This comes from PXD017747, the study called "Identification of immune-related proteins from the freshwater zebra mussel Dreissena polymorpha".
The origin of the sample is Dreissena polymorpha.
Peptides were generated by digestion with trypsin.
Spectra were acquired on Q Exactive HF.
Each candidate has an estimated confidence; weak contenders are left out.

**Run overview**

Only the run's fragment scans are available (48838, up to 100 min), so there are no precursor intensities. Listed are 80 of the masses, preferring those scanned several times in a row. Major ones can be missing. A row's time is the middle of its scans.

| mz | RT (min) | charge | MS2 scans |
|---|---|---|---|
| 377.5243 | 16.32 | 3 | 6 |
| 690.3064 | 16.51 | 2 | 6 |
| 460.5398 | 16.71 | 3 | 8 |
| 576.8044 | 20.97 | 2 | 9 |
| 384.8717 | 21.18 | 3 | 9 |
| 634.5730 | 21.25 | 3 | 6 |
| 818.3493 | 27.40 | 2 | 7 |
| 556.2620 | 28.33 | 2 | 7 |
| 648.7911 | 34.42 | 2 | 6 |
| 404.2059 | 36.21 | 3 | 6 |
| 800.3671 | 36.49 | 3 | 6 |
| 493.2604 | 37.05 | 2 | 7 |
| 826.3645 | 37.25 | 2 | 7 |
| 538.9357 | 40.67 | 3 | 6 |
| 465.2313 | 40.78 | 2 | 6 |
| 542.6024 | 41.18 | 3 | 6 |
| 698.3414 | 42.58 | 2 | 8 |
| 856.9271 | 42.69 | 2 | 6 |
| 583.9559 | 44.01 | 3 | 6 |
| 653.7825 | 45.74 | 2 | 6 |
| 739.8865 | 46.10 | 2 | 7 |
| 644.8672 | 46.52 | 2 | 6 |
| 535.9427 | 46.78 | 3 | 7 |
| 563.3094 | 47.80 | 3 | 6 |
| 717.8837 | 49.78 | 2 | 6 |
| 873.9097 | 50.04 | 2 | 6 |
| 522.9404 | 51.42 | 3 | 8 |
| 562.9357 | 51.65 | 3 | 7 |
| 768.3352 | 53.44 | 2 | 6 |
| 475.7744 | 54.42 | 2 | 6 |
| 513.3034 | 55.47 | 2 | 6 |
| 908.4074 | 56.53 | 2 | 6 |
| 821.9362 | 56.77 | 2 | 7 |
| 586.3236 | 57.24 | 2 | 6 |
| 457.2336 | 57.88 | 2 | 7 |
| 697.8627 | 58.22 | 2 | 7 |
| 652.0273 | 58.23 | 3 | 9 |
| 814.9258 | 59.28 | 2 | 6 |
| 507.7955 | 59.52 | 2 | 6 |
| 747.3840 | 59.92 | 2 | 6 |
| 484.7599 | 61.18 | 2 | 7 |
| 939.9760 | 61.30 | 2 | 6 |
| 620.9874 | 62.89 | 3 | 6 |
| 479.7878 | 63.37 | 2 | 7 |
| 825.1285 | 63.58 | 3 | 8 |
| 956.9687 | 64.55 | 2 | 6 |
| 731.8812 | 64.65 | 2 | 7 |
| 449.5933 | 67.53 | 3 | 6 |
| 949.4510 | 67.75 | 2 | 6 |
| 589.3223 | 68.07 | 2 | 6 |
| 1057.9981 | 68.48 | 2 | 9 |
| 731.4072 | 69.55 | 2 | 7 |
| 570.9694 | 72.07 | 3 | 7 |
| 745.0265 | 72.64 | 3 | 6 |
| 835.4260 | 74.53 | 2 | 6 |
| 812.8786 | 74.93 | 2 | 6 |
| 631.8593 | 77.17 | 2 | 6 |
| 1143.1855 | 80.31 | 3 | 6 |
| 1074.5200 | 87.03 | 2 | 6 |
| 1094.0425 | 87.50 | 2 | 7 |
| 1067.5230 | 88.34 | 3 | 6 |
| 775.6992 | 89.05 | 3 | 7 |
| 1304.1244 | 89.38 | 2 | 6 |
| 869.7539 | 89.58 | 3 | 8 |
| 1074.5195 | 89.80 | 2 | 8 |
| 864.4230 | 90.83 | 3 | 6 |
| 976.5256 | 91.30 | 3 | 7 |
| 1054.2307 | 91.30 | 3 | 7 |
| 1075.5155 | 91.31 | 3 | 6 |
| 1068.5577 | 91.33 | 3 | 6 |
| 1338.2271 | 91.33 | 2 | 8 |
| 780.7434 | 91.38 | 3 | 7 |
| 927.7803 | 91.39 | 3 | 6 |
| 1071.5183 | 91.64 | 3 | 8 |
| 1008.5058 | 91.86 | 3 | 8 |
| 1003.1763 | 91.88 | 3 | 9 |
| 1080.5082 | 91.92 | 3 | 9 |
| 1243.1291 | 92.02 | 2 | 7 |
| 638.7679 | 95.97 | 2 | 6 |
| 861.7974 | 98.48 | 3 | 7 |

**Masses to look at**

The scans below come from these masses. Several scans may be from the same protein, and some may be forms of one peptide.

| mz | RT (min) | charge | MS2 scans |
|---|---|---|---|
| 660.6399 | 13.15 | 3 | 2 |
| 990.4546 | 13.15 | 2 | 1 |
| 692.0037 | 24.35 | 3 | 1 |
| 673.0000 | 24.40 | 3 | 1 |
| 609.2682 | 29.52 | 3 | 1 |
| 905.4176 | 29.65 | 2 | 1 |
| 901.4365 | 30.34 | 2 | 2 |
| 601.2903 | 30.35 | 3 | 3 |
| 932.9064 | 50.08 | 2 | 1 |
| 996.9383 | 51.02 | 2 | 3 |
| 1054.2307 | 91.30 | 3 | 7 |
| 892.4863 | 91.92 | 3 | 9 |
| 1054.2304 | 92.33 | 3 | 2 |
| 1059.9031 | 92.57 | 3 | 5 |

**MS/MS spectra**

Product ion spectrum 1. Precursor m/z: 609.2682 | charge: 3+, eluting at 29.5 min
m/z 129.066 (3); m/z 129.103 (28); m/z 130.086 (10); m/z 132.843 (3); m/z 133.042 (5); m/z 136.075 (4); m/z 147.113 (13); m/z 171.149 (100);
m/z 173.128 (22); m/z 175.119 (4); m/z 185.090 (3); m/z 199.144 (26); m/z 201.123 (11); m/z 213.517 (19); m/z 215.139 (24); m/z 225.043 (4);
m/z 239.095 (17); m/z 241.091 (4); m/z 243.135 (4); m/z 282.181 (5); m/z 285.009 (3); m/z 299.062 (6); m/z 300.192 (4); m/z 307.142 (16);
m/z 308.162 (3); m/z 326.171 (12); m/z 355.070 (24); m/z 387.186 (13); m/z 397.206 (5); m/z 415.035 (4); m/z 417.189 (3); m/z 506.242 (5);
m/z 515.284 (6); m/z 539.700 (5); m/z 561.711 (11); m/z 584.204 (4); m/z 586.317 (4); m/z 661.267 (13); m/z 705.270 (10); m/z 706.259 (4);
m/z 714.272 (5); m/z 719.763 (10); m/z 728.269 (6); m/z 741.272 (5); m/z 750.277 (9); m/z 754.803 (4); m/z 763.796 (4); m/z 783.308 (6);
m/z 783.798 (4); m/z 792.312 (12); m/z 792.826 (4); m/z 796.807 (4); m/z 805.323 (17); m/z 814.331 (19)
Hits:
* VVTVIEHTQC(+57.02)DAQC(+57.02)K, carrying a calcium ion in place of two protons (+37.947 Da) at an undetermined site [0.40]
Source protein: Platelet-derived growth factor (PDGF) family profile domain-containing protein (DPMN_116218, A0A9D4QTC7), if the peptide is right
Annotation: 129.103 is y1-H2O, 130.086 is y1-NH3, 133.042 is imm(C(cam)), 147.113 is y1, 171.149 is a2, 173.128 is int. VT-CO, 199.144 is b2, 201.123 is int. VT, 282.181 is b3-H2O, 300.192 is b3, 307.142 is y2, 417.189 is y3-H2O, 506.242 is y4, 705.270 is y11-H2O^2+, 714.272 is y11^2+, 754.803 is y12-H2O^2+, 763.796 is y12^2+, 805.323 is y13-H2O^2+, 814.331 is y13^2+

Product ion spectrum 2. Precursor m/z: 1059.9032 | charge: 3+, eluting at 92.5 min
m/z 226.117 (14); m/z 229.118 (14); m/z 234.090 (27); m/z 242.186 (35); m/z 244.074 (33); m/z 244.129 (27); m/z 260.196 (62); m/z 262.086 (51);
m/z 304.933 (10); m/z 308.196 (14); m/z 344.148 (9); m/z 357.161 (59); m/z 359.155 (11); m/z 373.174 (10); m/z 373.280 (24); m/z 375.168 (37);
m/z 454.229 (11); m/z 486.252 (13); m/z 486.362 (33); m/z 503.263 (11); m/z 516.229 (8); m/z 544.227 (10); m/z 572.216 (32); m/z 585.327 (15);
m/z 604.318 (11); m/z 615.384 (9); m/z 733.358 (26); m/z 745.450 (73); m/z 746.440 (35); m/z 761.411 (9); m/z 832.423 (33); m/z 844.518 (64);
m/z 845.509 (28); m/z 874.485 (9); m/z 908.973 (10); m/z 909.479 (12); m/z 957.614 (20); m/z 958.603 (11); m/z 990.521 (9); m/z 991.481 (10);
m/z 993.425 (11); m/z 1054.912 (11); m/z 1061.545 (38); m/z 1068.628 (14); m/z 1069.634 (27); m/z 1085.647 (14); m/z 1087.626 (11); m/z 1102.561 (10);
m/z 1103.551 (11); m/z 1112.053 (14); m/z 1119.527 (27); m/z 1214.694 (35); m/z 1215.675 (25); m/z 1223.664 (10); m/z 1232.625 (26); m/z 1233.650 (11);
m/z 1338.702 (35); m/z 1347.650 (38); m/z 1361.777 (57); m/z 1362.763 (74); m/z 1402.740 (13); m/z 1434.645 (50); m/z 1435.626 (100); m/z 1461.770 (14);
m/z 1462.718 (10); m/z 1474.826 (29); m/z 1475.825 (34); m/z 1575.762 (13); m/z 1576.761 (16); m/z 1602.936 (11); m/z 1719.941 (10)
Hits:
* C(+57.02)TLKTEVTGEIDLDKLFEQLVGSDLILK [0.99]
Source protein: Platelet-derived growth factor (PDGF) family profile domain-containing protein (DPMN_116218, A0A9D4QTC7)
Annotation: 229.118 is int. EV, 234.090 is a2, 242.186 is y2-H2O, 244.074 is b2-H2O, 244.129 is int. DK, 260.196 is y2, 262.086 is b2, 344.148 is int. DLD, 357.161 is b3-H2O, 359.155 is int. VGSD, 373.174 is int. GSDL, 373.280 is y3, 375.168 is b3, 486.362 is y4, 503.263 is b4, 604.318 is b5, 733.358 is b6, 745.450 is y7, 832.423 is b7, 844.518 is y8, 908.973 is b16^2+, 909.479 is b16^2+ M+1, 957.614 is y9, 1068.628 is y10-NH3, 1085.647 is y10, 1102.561 is b19-NH3^2+, 1119.527 is b10, 1214.694 is y11, 1232.625 is b11, 1347.650 is b12, 1361.777 is y12, 1474.826 is y13, 1475.825 is y13 M+1, 1575.762 is b14, 1576.761 is b14 M+1, 1602.936 is y14

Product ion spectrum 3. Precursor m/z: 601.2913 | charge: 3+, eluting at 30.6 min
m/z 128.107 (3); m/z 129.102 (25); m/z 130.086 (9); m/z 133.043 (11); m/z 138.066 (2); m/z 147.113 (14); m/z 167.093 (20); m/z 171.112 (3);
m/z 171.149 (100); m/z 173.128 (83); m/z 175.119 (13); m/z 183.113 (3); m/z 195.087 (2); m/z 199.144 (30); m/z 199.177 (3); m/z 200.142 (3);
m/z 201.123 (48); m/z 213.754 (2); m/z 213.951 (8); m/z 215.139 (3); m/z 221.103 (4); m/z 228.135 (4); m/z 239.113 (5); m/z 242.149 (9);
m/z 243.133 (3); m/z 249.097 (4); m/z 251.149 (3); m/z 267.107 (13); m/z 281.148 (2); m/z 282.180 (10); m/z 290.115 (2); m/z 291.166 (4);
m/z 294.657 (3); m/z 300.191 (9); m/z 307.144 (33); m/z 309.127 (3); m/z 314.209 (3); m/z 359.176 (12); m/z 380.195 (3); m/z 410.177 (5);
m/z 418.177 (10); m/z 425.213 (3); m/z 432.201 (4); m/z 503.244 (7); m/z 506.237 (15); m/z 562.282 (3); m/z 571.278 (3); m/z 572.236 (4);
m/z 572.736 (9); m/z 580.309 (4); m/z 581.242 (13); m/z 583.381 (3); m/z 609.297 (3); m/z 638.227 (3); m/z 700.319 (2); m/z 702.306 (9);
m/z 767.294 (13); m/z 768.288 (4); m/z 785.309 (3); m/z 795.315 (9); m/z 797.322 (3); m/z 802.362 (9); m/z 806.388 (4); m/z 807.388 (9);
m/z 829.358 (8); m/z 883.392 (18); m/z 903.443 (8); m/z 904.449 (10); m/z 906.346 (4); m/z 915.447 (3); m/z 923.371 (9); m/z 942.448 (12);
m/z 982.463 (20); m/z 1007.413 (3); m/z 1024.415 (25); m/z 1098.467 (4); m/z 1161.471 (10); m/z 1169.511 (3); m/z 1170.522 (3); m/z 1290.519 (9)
Hits: unassigned

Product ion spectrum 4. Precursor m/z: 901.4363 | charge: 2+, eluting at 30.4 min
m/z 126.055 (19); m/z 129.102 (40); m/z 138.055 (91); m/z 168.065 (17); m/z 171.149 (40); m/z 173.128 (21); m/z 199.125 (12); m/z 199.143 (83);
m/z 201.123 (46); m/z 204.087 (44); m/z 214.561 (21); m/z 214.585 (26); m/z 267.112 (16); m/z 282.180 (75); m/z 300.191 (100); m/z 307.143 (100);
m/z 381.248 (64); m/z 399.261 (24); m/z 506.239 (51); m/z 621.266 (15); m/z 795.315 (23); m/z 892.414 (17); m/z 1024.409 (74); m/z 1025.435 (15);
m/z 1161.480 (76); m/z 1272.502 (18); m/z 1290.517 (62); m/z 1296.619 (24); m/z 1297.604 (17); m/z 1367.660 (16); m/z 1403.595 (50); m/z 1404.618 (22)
Hits:
* VVTVIEHTQC(+71.04)DAQC(+57.02)K [0.90]
Source protein: Platelet-derived growth factor (PDGF) family profile domain-containing protein (DPMN_116218, A0A9D4QTC7)
Annotation: 129.102 is y1-H2O, 171.149 is a2, 173.128 is int. VT-CO, 199.143 is b2, 201.123 is int. VT, 282.180 is b3-H2O, 300.191 is b3, 307.143 is y2, 381.248 is b4-H2O, 399.261 is b4, 506.239 is y4, 621.266 is y5, 795.315 is y6, 892.414 is prec-H2O^2+, 1024.409 is y8, 1161.480 is y9, 1272.502 is y10-H2O, 1290.517 is y10, 1296.619 is b11, 1367.660 is b12, 1403.595 is y11

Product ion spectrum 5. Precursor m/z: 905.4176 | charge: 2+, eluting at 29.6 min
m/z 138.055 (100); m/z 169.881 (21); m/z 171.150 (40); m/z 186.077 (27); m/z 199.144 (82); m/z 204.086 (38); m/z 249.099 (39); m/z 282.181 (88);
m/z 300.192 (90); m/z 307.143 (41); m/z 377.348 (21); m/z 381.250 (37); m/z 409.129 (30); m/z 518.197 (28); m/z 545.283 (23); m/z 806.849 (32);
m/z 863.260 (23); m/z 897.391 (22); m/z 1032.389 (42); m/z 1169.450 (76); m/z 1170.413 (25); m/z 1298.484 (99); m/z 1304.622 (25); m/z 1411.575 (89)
Relative to scan 4, this peptide measures about 7.96 Da heavier. The peaks in common include that scan's b2, b3 and y2. Moved by the same mass: that scan's y8 to 1032.389, y9 to 1169.450, y10 to 1298.484, y11 to 1411.575.
Hits:
* VVTVIEHTQC(+57.02)DAQC(+57.02)K with a sodium ion in place of a proton (+21.982 Da) (unlocalised) [0.90]
Source protein: Platelet-derived growth factor (PDGF) family profile domain-containing protein (DPMN_116218, A0A9D4QTC7)
Annotation: 171.150 is a2, 199.144 is b2, 282.181 is b3-H2O, 300.192 is b3, 307.143 is y2, 381.250 is b4-H2O, 1032.389 is y8, 1169.450 is y9, 1298.484 is y10, 1411.575 is y11

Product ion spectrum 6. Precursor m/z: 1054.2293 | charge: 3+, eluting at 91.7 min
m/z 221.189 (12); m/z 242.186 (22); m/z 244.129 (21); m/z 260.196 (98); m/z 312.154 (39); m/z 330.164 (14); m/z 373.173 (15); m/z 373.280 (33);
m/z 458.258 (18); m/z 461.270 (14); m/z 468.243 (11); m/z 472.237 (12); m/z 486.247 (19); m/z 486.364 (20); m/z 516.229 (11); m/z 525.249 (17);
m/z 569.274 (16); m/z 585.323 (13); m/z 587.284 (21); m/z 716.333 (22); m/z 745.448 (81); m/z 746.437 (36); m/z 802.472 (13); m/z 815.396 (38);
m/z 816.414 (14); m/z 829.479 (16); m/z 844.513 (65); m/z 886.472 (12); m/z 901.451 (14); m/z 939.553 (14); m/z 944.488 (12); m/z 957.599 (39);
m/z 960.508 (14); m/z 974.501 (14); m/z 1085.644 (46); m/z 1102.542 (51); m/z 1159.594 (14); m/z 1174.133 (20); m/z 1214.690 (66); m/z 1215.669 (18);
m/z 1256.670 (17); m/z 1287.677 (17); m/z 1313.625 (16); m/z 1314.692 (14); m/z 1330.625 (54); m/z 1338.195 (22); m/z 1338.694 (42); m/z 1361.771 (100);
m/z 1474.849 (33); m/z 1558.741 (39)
Compared with scan 2, this peptide measures about 17.02 Da lighter. The peaks in common include scan 2's y4, y7, y8, y9, y10, y11, y12 and y13. Shifted by that mass: scan 2's b4 to 486.247, b5 to 587.284, b6 to 716.333, b7 to 815.396, b12 to 1330.625.
Hits:
* C(+39.99)TLKTEVTGEIDLDKLFEQLVGSDLILK [0.70]
Source protein: Platelet-derived growth factor (PDGF) family profile domain-containing protein (DPMN_116218, A0A9D4QTC7), if the peptide is right
Annotation: 242.186 is y2-H2O, 244.129 is int. DK, 260.196 is y2, 312.154 is int. TEV-H2O, 330.164 is int. TEV, 373.173 is int. GSDL, 373.280 is y3, 458.258 is int. KTEV, 472.237 is int. DLDK, 486.247 is b4, 486.364 is y4, 569.274 is b5-H2O, 587.284 is b5, 716.333 is b6, 745.448 is y7, 815.396 is b7, 844.513 is y8, 957.599 is y9, 1085.644 is y10, 1102.542 is b19^2+, 1214.690 is y11, 1287.677 is y23^2+, 1330.625 is b12, 1361.771 is y12, 1474.849 is y13, 1558.741 is b14

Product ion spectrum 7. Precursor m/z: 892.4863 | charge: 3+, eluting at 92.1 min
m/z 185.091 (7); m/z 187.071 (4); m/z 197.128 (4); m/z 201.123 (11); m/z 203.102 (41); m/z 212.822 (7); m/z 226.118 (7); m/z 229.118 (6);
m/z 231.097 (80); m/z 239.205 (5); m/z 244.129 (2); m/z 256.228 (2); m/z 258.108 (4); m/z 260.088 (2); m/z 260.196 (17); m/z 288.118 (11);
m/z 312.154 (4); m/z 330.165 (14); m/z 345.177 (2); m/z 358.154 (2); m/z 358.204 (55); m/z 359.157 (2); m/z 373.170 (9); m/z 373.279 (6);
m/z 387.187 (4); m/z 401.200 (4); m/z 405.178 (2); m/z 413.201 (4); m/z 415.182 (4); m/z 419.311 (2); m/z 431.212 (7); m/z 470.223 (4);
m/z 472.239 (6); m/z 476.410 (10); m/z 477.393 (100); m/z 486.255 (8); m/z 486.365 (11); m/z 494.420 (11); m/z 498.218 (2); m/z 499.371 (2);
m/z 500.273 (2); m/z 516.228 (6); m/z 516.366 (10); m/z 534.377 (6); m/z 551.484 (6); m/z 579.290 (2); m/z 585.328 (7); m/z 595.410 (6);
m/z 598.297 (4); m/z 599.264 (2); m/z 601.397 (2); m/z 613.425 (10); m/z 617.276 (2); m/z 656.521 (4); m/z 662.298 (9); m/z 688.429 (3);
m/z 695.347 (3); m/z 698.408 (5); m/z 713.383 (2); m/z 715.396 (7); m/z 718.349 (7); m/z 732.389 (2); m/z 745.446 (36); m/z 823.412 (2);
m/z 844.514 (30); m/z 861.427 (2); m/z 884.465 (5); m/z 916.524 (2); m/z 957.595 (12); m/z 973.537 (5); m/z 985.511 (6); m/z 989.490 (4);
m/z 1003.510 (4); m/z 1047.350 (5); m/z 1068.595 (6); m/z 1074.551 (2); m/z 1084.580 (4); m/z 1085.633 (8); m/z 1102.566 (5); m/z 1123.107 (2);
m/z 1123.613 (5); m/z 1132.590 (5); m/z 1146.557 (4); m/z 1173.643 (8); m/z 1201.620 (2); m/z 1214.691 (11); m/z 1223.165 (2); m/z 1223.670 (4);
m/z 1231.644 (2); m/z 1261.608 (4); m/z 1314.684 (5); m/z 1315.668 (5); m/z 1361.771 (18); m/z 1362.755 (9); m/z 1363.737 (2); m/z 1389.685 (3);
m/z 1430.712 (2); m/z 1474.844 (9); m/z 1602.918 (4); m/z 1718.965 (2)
Compared with scan 2, this peptide measures about 502.25 Da lighter. Recurring here: that scan's y4, y7, y8, y9, y11, y12, y13 and y14. Moved by the same mass: scan 2's b7 to 330.165 (b3 here), b10 to 617.276 (b6 here).
Hits:
* TEVTGEIDLDKLFEQLVGSDLILK [0.99]
Source protein: Platelet-derived growth factor (PDGF) family profile domain-containing protein (DPMN_116218, A0A9D4QTC7)
Annotation: 187.071 is int. GE, 201.123 is int. VT, 203.102 is a2, 229.118 is int. EV, 231.097 is b2, 244.129 is int. DK, 258.108 is int. EQ, 260.088 is int. GSD, 260.196 is y2, 288.118 is int. TGE, 312.154 is b3-H2O, 330.165 is b3, 359.157 is int. VGSD, 373.170 is int. GSDL, 373.279 is y3, 387.187 is int. EVTG, 401.200 is int. TGEI, 405.178 is int. FEQ, 413.201 is b4-H2O, 415.182 is int. GEID, 431.212 is b4, 470.223 is b5-H2O, 472.239 is int. DLDK, 486.365 is y4, 599.264 is b6-H2O, 601.397 is y5, 617.276 is b6, 688.429 is y6, 745.446 is y7, 844.514 is y8, 957.595 is y9, 973.537 is y17^2+, 985.511 is b18-H2O^2+, 1123.107 is y20^2+, 1173.643 is y21^2+, 1214.691 is y11, 1223.165 is y22^2+, 1223.670 is y22^2+ M+1, 1314.684 is b12, 1361.771 is y12, 1474.844 is y13, 1602.918 is y14

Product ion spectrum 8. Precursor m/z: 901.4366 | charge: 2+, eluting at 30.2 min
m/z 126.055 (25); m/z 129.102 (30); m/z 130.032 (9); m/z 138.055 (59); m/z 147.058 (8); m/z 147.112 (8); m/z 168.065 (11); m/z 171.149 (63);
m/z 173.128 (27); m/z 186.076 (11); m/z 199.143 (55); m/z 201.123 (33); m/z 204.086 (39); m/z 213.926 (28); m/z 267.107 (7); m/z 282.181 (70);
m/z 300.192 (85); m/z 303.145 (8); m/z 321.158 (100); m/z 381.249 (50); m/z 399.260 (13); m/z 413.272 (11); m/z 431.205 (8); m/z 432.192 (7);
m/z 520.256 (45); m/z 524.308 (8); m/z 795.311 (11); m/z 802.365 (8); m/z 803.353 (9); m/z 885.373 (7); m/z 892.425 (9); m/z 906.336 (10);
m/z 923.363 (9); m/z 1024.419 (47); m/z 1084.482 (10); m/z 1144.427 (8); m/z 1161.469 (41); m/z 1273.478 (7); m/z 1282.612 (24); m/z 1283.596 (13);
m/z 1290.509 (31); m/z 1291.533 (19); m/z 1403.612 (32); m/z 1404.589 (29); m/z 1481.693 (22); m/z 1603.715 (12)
Same precursor as scan 4 and at about the same time. A modification may sit on another residue here, which would move the fragments between the two sites. Recurring here: scan 4's b2, b3, b4, y6, y8, y9, y10 and y11.
Hits:
* VVTVIEHTQC(+57.02)DAQC(+71.04)K [0.90]
Source protein: Platelet-derived growth factor (PDGF) family profile domain-containing protein (DPMN_116218, A0A9D4QTC7)
Annotation: 129.102 is y1-H2O, 147.112 is y1, 171.149 is a2, 173.128 is int. VT-CO, 199.143 is b2, 201.123 is int. VT, 267.107 is int. EH, 282.181 is b3-H2O, 300.192 is b3, 321.158 is y2, 381.249 is b4-H2O, 399.260 is b4, 413.272 is int. VTVI, 431.205 is y3-H2O, 432.192 is y3-NH3, 520.256 is y4, 795.311 is y6, 802.365 is y13^2+, 892.425 is prec-H2O^2+, 906.336 is y7-NH3, 923.363 is y7, 1024.419 is y8, 1161.469 is y9, 1273.478 is y10-NH3, 1282.612 is b11, 1290.509 is y10, 1403.612 is y11, 1481.693 is b13, 1603.715 is y13

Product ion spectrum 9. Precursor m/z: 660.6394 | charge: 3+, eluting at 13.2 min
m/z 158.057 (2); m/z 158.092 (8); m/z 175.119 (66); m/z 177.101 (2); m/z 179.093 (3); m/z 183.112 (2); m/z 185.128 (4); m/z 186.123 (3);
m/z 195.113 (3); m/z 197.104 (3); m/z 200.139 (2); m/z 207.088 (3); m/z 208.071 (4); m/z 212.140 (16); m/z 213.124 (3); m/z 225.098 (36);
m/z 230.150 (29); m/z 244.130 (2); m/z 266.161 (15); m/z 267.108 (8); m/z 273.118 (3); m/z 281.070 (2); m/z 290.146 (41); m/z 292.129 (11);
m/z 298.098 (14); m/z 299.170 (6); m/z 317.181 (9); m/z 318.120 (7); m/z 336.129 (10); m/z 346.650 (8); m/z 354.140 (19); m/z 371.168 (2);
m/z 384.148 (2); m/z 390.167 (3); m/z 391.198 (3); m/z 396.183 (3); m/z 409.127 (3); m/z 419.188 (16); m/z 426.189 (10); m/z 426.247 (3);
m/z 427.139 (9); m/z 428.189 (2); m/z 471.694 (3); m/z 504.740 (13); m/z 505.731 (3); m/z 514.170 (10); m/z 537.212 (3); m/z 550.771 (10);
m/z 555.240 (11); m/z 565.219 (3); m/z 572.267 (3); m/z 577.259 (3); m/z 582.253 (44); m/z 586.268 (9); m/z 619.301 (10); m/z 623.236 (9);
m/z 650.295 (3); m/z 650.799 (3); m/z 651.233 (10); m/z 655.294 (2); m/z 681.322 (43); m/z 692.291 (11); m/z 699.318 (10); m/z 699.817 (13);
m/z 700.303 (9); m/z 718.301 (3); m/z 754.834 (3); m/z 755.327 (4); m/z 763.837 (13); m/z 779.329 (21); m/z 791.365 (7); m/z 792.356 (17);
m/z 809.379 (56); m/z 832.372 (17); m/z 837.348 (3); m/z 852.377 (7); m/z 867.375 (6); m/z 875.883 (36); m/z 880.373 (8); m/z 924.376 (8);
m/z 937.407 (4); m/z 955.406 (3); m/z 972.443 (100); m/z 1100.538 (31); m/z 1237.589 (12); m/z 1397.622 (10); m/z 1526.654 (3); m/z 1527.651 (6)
Hits:
* TKSHEC(+57.02)HKYQVYEDR [0.99]
Source protein: Platelet-derived growth factor (PDGF) family profile domain-containing protein (DPMN_116218, A0A9D4QTC7)
Annotation: 158.092 is y1-NH3, 175.119 is y1, 197.104 is int. SH-CO, 207.088 is int. SH-H2O, 212.140 is b2-H2O, 213.124 is b2-NH3, 225.098 is int. SH, 230.150 is b2, 266.161 is int. HK, 267.108 is int. HE, 273.118 is y2-NH3, 290.146 is y2, 292.129 is int. YQ, 298.098 is int. C(+57.02)H, 299.170 is b3-H2O, 317.181 is b3, 336.129 is int. SHE-H2O, 354.140 is int. SHE, 391.198 is int. YQV, 396.183 is y6-H2O^2+, 409.127 is int. HEC(+57.02)-H2O, 419.188 is y3, 426.189 is int. C(+57.02)HK, 427.139 is int. HEC(+57.02), 504.740 is b8^2+, 514.170 is int. SHEC(+57.02), 550.771 is y8^2+, 565.219 is y4-NH3, 577.259 is b9-H2O^2+, 582.253 is y4, 586.268 is b9^2+, 619.301 is y9^2+, 650.295 is b10^2+, 650.799 is b10^2+ M+1, 681.322 is y5, 699.318 is y10^2+, 699.817 is y10^2+ M+1, 754.834 is y11-H2O^2+, 755.327 is y11-NH3^2+, 763.837 is y11^2+, 791.365 is y6-H2O, 792.356 is y6-NH3, 809.379 is y6, 832.372 is y12^2+, 852.377 is a7, 867.375 is y13-NH3^2+, 875.883 is y13^2+, 880.373 is b7, 955.406 is y7-NH3, 972.443 is y7, 1100.538 is y8, 1237.589 is y9, 1397.622 is y10, 1526.654 is y11

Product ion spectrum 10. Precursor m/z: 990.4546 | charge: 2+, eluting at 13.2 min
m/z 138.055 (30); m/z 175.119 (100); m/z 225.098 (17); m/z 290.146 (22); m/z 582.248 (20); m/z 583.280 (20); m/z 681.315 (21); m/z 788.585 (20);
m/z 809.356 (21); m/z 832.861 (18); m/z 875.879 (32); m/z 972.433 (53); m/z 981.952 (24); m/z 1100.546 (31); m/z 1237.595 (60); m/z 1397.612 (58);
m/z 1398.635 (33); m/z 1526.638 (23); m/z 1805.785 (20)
Same neutral mass as scan 9, in a different charge state and at about the same time. Recurring here: that scan's y4, y5, y7, y8, y9, y10, y11 and y13^2+.
Hits:
* TKSHEC(+57.02)HKYQVYEDR [0.99]
Source protein: Platelet-derived growth factor (PDGF) family profile domain-containing protein (DPMN_116218, A0A9D4QTC7)
Annotation: 175.119 is y1, 225.098 is int. SH, 290.146 is y2, 582.248 is y4, 583.280 is b5, 681.315 is y5, 875.879 is y13^2+, 972.433 is y7, 981.952 is prec-NH3^2+, 1100.546 is y8, 1237.595 is y9, 1397.612 is y10, 1398.635 is b11, 1526.638 is y11, 1805.785 is b14

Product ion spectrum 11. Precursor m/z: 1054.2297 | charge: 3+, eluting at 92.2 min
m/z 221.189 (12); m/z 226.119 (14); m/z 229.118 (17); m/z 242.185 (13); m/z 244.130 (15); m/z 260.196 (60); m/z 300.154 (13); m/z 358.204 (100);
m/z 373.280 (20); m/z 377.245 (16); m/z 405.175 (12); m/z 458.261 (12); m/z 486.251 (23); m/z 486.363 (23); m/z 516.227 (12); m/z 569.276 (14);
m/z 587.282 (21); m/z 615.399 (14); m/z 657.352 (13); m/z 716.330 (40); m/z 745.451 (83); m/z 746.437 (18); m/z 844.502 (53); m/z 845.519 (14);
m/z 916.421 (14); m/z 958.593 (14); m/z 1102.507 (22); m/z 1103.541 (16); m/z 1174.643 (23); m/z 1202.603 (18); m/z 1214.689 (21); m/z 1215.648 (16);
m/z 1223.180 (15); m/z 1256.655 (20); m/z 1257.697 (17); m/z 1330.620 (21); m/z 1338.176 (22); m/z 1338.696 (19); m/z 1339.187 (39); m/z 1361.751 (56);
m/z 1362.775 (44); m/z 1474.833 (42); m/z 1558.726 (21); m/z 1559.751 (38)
Hits:
* C(+39.99)TLKTEVTGEIDLDKLFEQLVGSDLILK [0.35]
Source protein: Platelet-derived growth factor (PDGF) family profile domain-containing protein (DPMN_116218, A0A9D4QTC7), if the peptide is right
Annotation: 229.118 is int. EV, 242.185 is y2-H2O, 244.130 is int. DK, 260.196 is y2, 300.154 is int. GEI, 373.280 is y3, 405.175 is int. FEQ, 458.261 is int. KTEV, 486.363 is y4, 569.276 is b5-H2O, 587.282 is b5, 716.330 is b6, 745.451 is y7, 844.502 is y8, 1102.507 is b10, 1214.689 is y11, 1223.180 is y22^2+, 1330.620 is b12, 1338.176 is b24^2+, 1361.751 is y12, 1474.833 is y13, 1558.726 is b14

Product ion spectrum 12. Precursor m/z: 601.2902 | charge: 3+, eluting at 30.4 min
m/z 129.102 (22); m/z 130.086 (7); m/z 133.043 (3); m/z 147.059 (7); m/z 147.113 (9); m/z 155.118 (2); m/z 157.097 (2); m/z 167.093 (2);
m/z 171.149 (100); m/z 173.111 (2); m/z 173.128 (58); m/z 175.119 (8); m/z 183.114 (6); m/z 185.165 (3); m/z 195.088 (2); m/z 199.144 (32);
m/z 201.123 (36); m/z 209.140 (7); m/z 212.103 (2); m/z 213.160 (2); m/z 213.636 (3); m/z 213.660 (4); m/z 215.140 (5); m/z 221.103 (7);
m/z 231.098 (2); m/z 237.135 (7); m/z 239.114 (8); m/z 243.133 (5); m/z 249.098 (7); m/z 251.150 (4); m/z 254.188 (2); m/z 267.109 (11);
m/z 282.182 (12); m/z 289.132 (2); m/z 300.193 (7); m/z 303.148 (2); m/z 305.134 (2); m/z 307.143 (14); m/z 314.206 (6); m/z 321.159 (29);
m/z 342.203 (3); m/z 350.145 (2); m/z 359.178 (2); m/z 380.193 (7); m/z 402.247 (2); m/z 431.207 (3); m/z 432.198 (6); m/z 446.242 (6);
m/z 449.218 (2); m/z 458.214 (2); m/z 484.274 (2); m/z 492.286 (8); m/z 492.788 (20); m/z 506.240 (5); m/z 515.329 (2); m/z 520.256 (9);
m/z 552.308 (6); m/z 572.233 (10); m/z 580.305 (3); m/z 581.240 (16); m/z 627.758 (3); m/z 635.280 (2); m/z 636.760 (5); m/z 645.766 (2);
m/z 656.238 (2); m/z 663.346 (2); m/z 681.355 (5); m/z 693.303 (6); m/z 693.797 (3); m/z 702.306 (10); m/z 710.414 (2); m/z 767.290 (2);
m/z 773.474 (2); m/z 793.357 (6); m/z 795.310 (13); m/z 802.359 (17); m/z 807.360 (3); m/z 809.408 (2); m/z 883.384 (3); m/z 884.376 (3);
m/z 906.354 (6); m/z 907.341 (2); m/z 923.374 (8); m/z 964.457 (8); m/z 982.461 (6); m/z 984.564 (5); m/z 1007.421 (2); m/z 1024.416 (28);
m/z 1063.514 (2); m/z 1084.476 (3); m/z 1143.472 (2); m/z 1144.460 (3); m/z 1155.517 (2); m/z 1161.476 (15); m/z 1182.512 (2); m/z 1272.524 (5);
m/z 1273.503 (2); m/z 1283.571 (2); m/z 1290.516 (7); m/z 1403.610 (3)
Same neutral mass as scan 4, in a different charge state and at about the same time. A modification may sit on another residue here, which would move the fragments between the two sites. The peaks in common include that scan's b2, b3, y6, y8, y9, y10 and y11.
Hits:
* VVTVIEHTQC(+57.02)DAQC(+71.04)K [0.90]
Source protein: Platelet-derived growth factor (PDGF) family profile domain-containing protein (DPMN_116218, A0A9D4QTC7)
Annotation: 129.102 is y1-H2O, 130.086 is y1-NH3, 133.043 is imm(C(cam)), 147.113 is y1, 171.149 is a2, 173.128 is int. VT-CO, 183.114 is int. VT-H2O, 185.165 is int. VI-CO, 199.144 is b2, 201.123 is int. VT, 213.160 is int. VI, 215.140 is int. IE-CO, 221.103 is int. HT-H2O, 239.114 is int. HT, 243.133 is int. IE, 249.098 is int. EH-H2O, 267.109 is int. EH, 282.182 is b3-H2O, 300.193 is b3, 303.148 is y2-H2O, 314.206 is int. TVI, 321.159 is y2, 342.203 is int. VIE, 380.193 is int. IEH, 431.207 is y3-H2O, 449.218 is y3, 520.256 is y4, 572.233 is y9-H2O^2+, 581.240 is y9^2+, 635.280 is y5, 636.760 is y10-H2O^2+, 645.766 is y10^2+, 693.303 is y11-H2O^2+, 693.797 is y11-NH3^2+, 702.306 is y11^2+, 793.357 is y13-H2O^2+, 795.310 is y6, 802.359 is y13^2+, 906.354 is y7-NH3, 923.374 is y7, 1024.416 is y8, 1143.472 is y9-H2O, 1144.460 is y9-NH3, 1161.476 is y9, 1272.524 is y10-H2O, 1273.503 is y10-NH3, 1290.516 is y10, 1403.610 is y11

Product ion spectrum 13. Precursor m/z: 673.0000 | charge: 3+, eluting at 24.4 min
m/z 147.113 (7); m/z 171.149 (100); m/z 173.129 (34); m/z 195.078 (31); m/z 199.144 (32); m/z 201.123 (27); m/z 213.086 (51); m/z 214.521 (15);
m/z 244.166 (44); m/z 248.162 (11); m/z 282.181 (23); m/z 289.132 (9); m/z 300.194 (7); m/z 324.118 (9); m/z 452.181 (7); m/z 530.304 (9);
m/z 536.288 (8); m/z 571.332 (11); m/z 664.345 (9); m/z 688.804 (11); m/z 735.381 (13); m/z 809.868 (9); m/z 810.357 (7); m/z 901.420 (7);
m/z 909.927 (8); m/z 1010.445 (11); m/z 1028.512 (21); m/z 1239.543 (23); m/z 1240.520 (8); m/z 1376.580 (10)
Against scan 5, the neutral mass is about 207.16 Da heavier. Shared peaks include that scan's b2 and b3. Moved by the same mass: that scan's y8 to 1239.543 (y10 here).
Hits:
* VVTVIEHTQC(+57.02)DAQC(+57.02)KTK [0.99]
Source protein: Platelet-derived growth factor (PDGF) family profile domain-containing protein (DPMN_116218, A0A9D4QTC7)
Annotation: 147.113 is y1, 171.149 is a2, 173.129 is int. VT-CO, 199.144 is b2, 201.123 is int. VT, 248.162 is y2, 282.181 is b3-H2O, 289.132 is int. C(+57.02)K, 300.194 is b3, 536.288 is y4, 664.345 is y5, 688.804 is y11^2+, 735.381 is y6, 809.868 is y13^2+, 901.420 is y15-NH3^2+, 909.927 is y15^2+, 1010.445 is y8, 1239.543 is y10

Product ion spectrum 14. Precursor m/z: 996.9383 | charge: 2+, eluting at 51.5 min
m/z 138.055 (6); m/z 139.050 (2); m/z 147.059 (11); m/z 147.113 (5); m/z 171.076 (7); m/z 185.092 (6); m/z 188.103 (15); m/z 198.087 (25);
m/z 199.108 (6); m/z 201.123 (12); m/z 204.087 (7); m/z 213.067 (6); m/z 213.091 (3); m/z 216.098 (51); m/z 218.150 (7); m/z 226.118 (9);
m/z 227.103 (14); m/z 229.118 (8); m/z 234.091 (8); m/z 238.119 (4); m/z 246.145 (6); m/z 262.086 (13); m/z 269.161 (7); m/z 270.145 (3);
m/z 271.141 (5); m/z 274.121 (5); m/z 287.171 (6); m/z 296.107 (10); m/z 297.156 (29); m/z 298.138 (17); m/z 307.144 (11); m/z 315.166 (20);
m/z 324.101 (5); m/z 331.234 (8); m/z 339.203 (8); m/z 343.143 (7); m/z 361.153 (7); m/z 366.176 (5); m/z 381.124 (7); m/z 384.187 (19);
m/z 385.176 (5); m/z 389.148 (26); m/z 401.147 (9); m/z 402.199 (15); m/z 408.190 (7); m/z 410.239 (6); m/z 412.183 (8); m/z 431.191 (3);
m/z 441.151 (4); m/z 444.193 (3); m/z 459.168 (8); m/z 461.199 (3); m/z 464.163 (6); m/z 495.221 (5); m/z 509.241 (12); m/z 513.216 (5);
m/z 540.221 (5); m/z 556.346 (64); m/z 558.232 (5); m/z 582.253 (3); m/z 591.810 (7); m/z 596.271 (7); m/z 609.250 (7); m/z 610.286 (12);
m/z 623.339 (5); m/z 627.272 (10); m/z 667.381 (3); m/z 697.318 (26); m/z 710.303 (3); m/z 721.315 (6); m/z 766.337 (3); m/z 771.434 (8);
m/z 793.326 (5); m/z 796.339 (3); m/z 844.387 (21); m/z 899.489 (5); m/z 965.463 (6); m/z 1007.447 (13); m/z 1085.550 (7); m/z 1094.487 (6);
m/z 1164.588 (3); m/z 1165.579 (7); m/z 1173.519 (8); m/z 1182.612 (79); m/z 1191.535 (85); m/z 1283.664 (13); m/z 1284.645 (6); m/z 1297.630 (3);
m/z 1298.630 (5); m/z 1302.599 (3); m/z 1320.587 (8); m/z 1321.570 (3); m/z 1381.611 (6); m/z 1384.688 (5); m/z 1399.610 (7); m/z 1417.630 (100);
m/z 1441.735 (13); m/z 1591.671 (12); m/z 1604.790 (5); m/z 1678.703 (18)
Hits:
* NTVSC(+71.04)PEPSYFSTTTC(+57.02)K [0.90]
Source protein: Platelet-derived growth factor (PDGF) family profile domain-containing protein (DPMN_116218, A0A9D4QTC7)
Annotation: 147.113 is y1, 185.092 is int. PS, 188.103 is a2, 198.087 is b2-H2O, 199.108 is int. PE-CO, 201.123 is int. TV, 216.098 is b2, 227.103 is int. PE, 234.091 is int. SC(+71.04)-CO, 262.086 is int. SC(+71.04), 287.171 is a3, 297.156 is b3-H2O, 298.138 is b3-NH3, 307.144 is y2, 315.166 is b3, 343.143 is int. VSC(+71.04)-H2O, 361.153 is int. VSC(+71.04), 384.187 is b4-H2O, 385.176 is b4-NH3, 401.147 is int. C(+71.04)PE, 402.199 is b4, 408.190 is y3, 495.221 is y8-H2O^2+, 509.241 is y4, 558.232 is b5-H2O, 582.253 is int. PSYFS, 596.271 is y10^2+, 610.286 is y5, 697.318 is y6, 721.315 is int. PEPSYF, 796.339 is y13^2+, 844.387 is y7, 1007.447 is y8, 1094.487 is y9, 1173.519 is y10-H2O, 1191.535 is y10, 1320.587 is y11, 1399.610 is y12-H2O, 1417.630 is y12, 1591.671 is y13, 1678.703 is y14

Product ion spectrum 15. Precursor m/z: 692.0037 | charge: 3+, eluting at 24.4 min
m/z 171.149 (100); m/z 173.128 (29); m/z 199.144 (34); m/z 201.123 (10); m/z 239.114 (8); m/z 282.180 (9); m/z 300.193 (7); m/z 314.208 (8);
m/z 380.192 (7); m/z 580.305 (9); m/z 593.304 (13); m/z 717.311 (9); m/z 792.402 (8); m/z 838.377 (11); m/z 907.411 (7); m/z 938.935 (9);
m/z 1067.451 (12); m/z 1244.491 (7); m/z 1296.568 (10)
Relative to scan 13, this peptide measures about 57.01 Da heavier. The peaks in common include scan 13's b2 and b3. Moved by the same mass, divided by the ion's charge: scan 13's y4 to 593.304, y6 to 792.402, y8 to 1067.451, y10 to 1296.568, y11^2+ to 717.311.
Hits:
* VVTVIEHTQC(+57.02)DAQC(+57.02)K(+57.02)TK [0.65]
* VVTVIEHTQC(+57.02)DAQC(+57.02)KTK(+57.02) [0.05]
Localization is not certain.
Source protein: Platelet-derived growth factor (PDGF) family profile domain-containing protein (DPMN_116218, A0A9D4QTC7), if the peptide is right
Annotation, assuming the first: 171.149 is a2, 173.128 is int. VT-CO, 199.144 is b2, 201.123 is int. VT, 239.114 is int. HT, 282.180 is b3-H2O, 300.193 is b3, 314.208 is int. TVI, 380.192 is int. IEH, 593.304 is y4, 717.311 is y11^2+, 792.402 is y6, 838.377 is y13^2+, 1067.451 is y8, 1296.568 is y10

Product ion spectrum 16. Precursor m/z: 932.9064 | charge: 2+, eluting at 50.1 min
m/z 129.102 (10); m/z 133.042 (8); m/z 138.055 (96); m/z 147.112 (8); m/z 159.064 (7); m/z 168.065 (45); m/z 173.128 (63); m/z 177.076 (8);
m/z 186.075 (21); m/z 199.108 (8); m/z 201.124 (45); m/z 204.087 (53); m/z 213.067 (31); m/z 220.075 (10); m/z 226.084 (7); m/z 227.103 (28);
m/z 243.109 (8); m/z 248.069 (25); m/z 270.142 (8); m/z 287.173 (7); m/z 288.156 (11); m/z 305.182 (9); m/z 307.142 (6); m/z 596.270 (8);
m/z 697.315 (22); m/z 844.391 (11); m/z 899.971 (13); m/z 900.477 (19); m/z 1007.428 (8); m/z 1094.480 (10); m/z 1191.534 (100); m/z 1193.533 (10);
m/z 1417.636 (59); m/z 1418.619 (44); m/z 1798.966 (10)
Compared with scan 14, this peptide measures about 128.06 Da lighter. The peaks in common include that scan's y1, y2, y6, y7, y9, y10, y10^2+ and y12.
Hits:
* TVSC(+57.02)PEPSYFSTTTC(+57.02)K [0.99]
Source protein: Platelet-derived growth factor (PDGF) family profile domain-containing protein (DPMN_116218, A0A9D4QTC7)
Annotation: 129.102 is y1-H2O, 133.042 is imm(C(cam)), 147.112 is y1, 173.128 is a2, 199.108 is int. PE-CO, 201.124 is b2, 220.075 is int. SC(+57.02)-CO, 227.103 is int. PE, 248.069 is int. SC(+57.02), 270.142 is b3-H2O, 288.156 is b3, 307.142 is y2, 596.270 is y10^2+, 697.315 is y6, 844.391 is y7, 1094.480 is y9, 1191.534 is y10, 1417.636 is y12

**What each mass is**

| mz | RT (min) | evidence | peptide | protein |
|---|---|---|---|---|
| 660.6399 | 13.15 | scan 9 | TKSHEC(+57.02)HKYQVYEDR | Platelet-derived growth factor (PDGF) family profile domain-containing protein (A0A9D4QTC7) |
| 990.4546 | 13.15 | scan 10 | TKSHEC(+57.02)HKYQVYEDR | Platelet-derived growth factor (PDGF) family profile domain-containing protein (A0A9D4QTC7) |
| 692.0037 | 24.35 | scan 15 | VVTVIEHTQC(+57.02)DAQC(+57.02)K(+57.02)TK (uncertain) | Platelet-derived growth factor (PDGF) family profile domain-containing protein (A0A9D4QTC7), if the peptide is right |
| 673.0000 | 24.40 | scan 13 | VVTVIEHTQC(+57.02)DAQC(+57.02)KTK | Platelet-derived growth factor (PDGF) family profile domain-containing protein (A0A9D4QTC7) |
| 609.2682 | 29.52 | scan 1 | VVTVIEHTQC(+57.02)DAQC(+57.02)K with a calcium ion in place of two protons (+37.947 Da); the site is not settled (only a guess) | Platelet-derived growth factor (PDGF) family profile domain-containing protein (A0A9D4QTC7), if the peptide is right |
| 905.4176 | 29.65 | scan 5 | VVTVIEHTQC(+57.02)DAQC(+57.02)K plus a sodium ion in place of a proton (+21.982 Da), site not determined | Platelet-derived growth factor (PDGF) family profile domain-containing protein (A0A9D4QTC7) |
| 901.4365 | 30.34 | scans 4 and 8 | VVTVIEHTQC(+57.02)DAQC(+71.04)K | Platelet-derived growth factor (PDGF) family profile domain-containing protein (A0A9D4QTC7) |
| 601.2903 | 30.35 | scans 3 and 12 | VVTVIEHTQC(+57.02)DAQC(+71.04)K | Platelet-derived growth factor (PDGF) family profile domain-containing protein (A0A9D4QTC7) |
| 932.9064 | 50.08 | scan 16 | TVSC(+57.02)PEPSYFSTTTC(+57.02)K | Platelet-derived growth factor (PDGF) family profile domain-containing protein (A0A9D4QTC7) |
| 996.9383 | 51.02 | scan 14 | NTVSC(+71.04)PEPSYFSTTTC(+57.02)K | Platelet-derived growth factor (PDGF) family profile domain-containing protein (A0A9D4QTC7) |
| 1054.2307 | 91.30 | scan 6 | C(+39.99)TLKTEVTGEIDLDKLFEQLVGSDLILK (uncertain) | Platelet-derived growth factor (PDGF) family profile domain-containing protein (A0A9D4QTC7), if the peptide is right |
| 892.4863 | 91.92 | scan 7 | TEVTGEIDLDKLFEQLVGSDLILK | Platelet-derived growth factor (PDGF) family profile domain-containing protein (A0A9D4QTC7) |
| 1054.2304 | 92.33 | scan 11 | C(+39.99)TLKTEVTGEIDLDKLFEQLVGSDLILK (only a guess) | Platelet-derived growth factor (PDGF) family profile domain-containing protein (A0A9D4QTC7), if the peptide is right |
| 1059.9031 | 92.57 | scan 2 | C(+57.02)TLKTEVTGEIDLDKLFEQLVGSDLILK | Platelet-derived growth factor (PDGF) family profile domain-containing protein (A0A9D4QTC7) |

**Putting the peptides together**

- Scans 2, 4, 5, 7, 8, 9, 10, 12, 13, 14 and 16: 7 peptides of Platelet-derived growth factor (PDGF) family profile domain-containing protein (DPMN_116218, A0A9D4QTC7). These scans cover residues 153-182 and 218-262 of its 363 residues. Scans 1, 6, 11 and 15 may belong here too.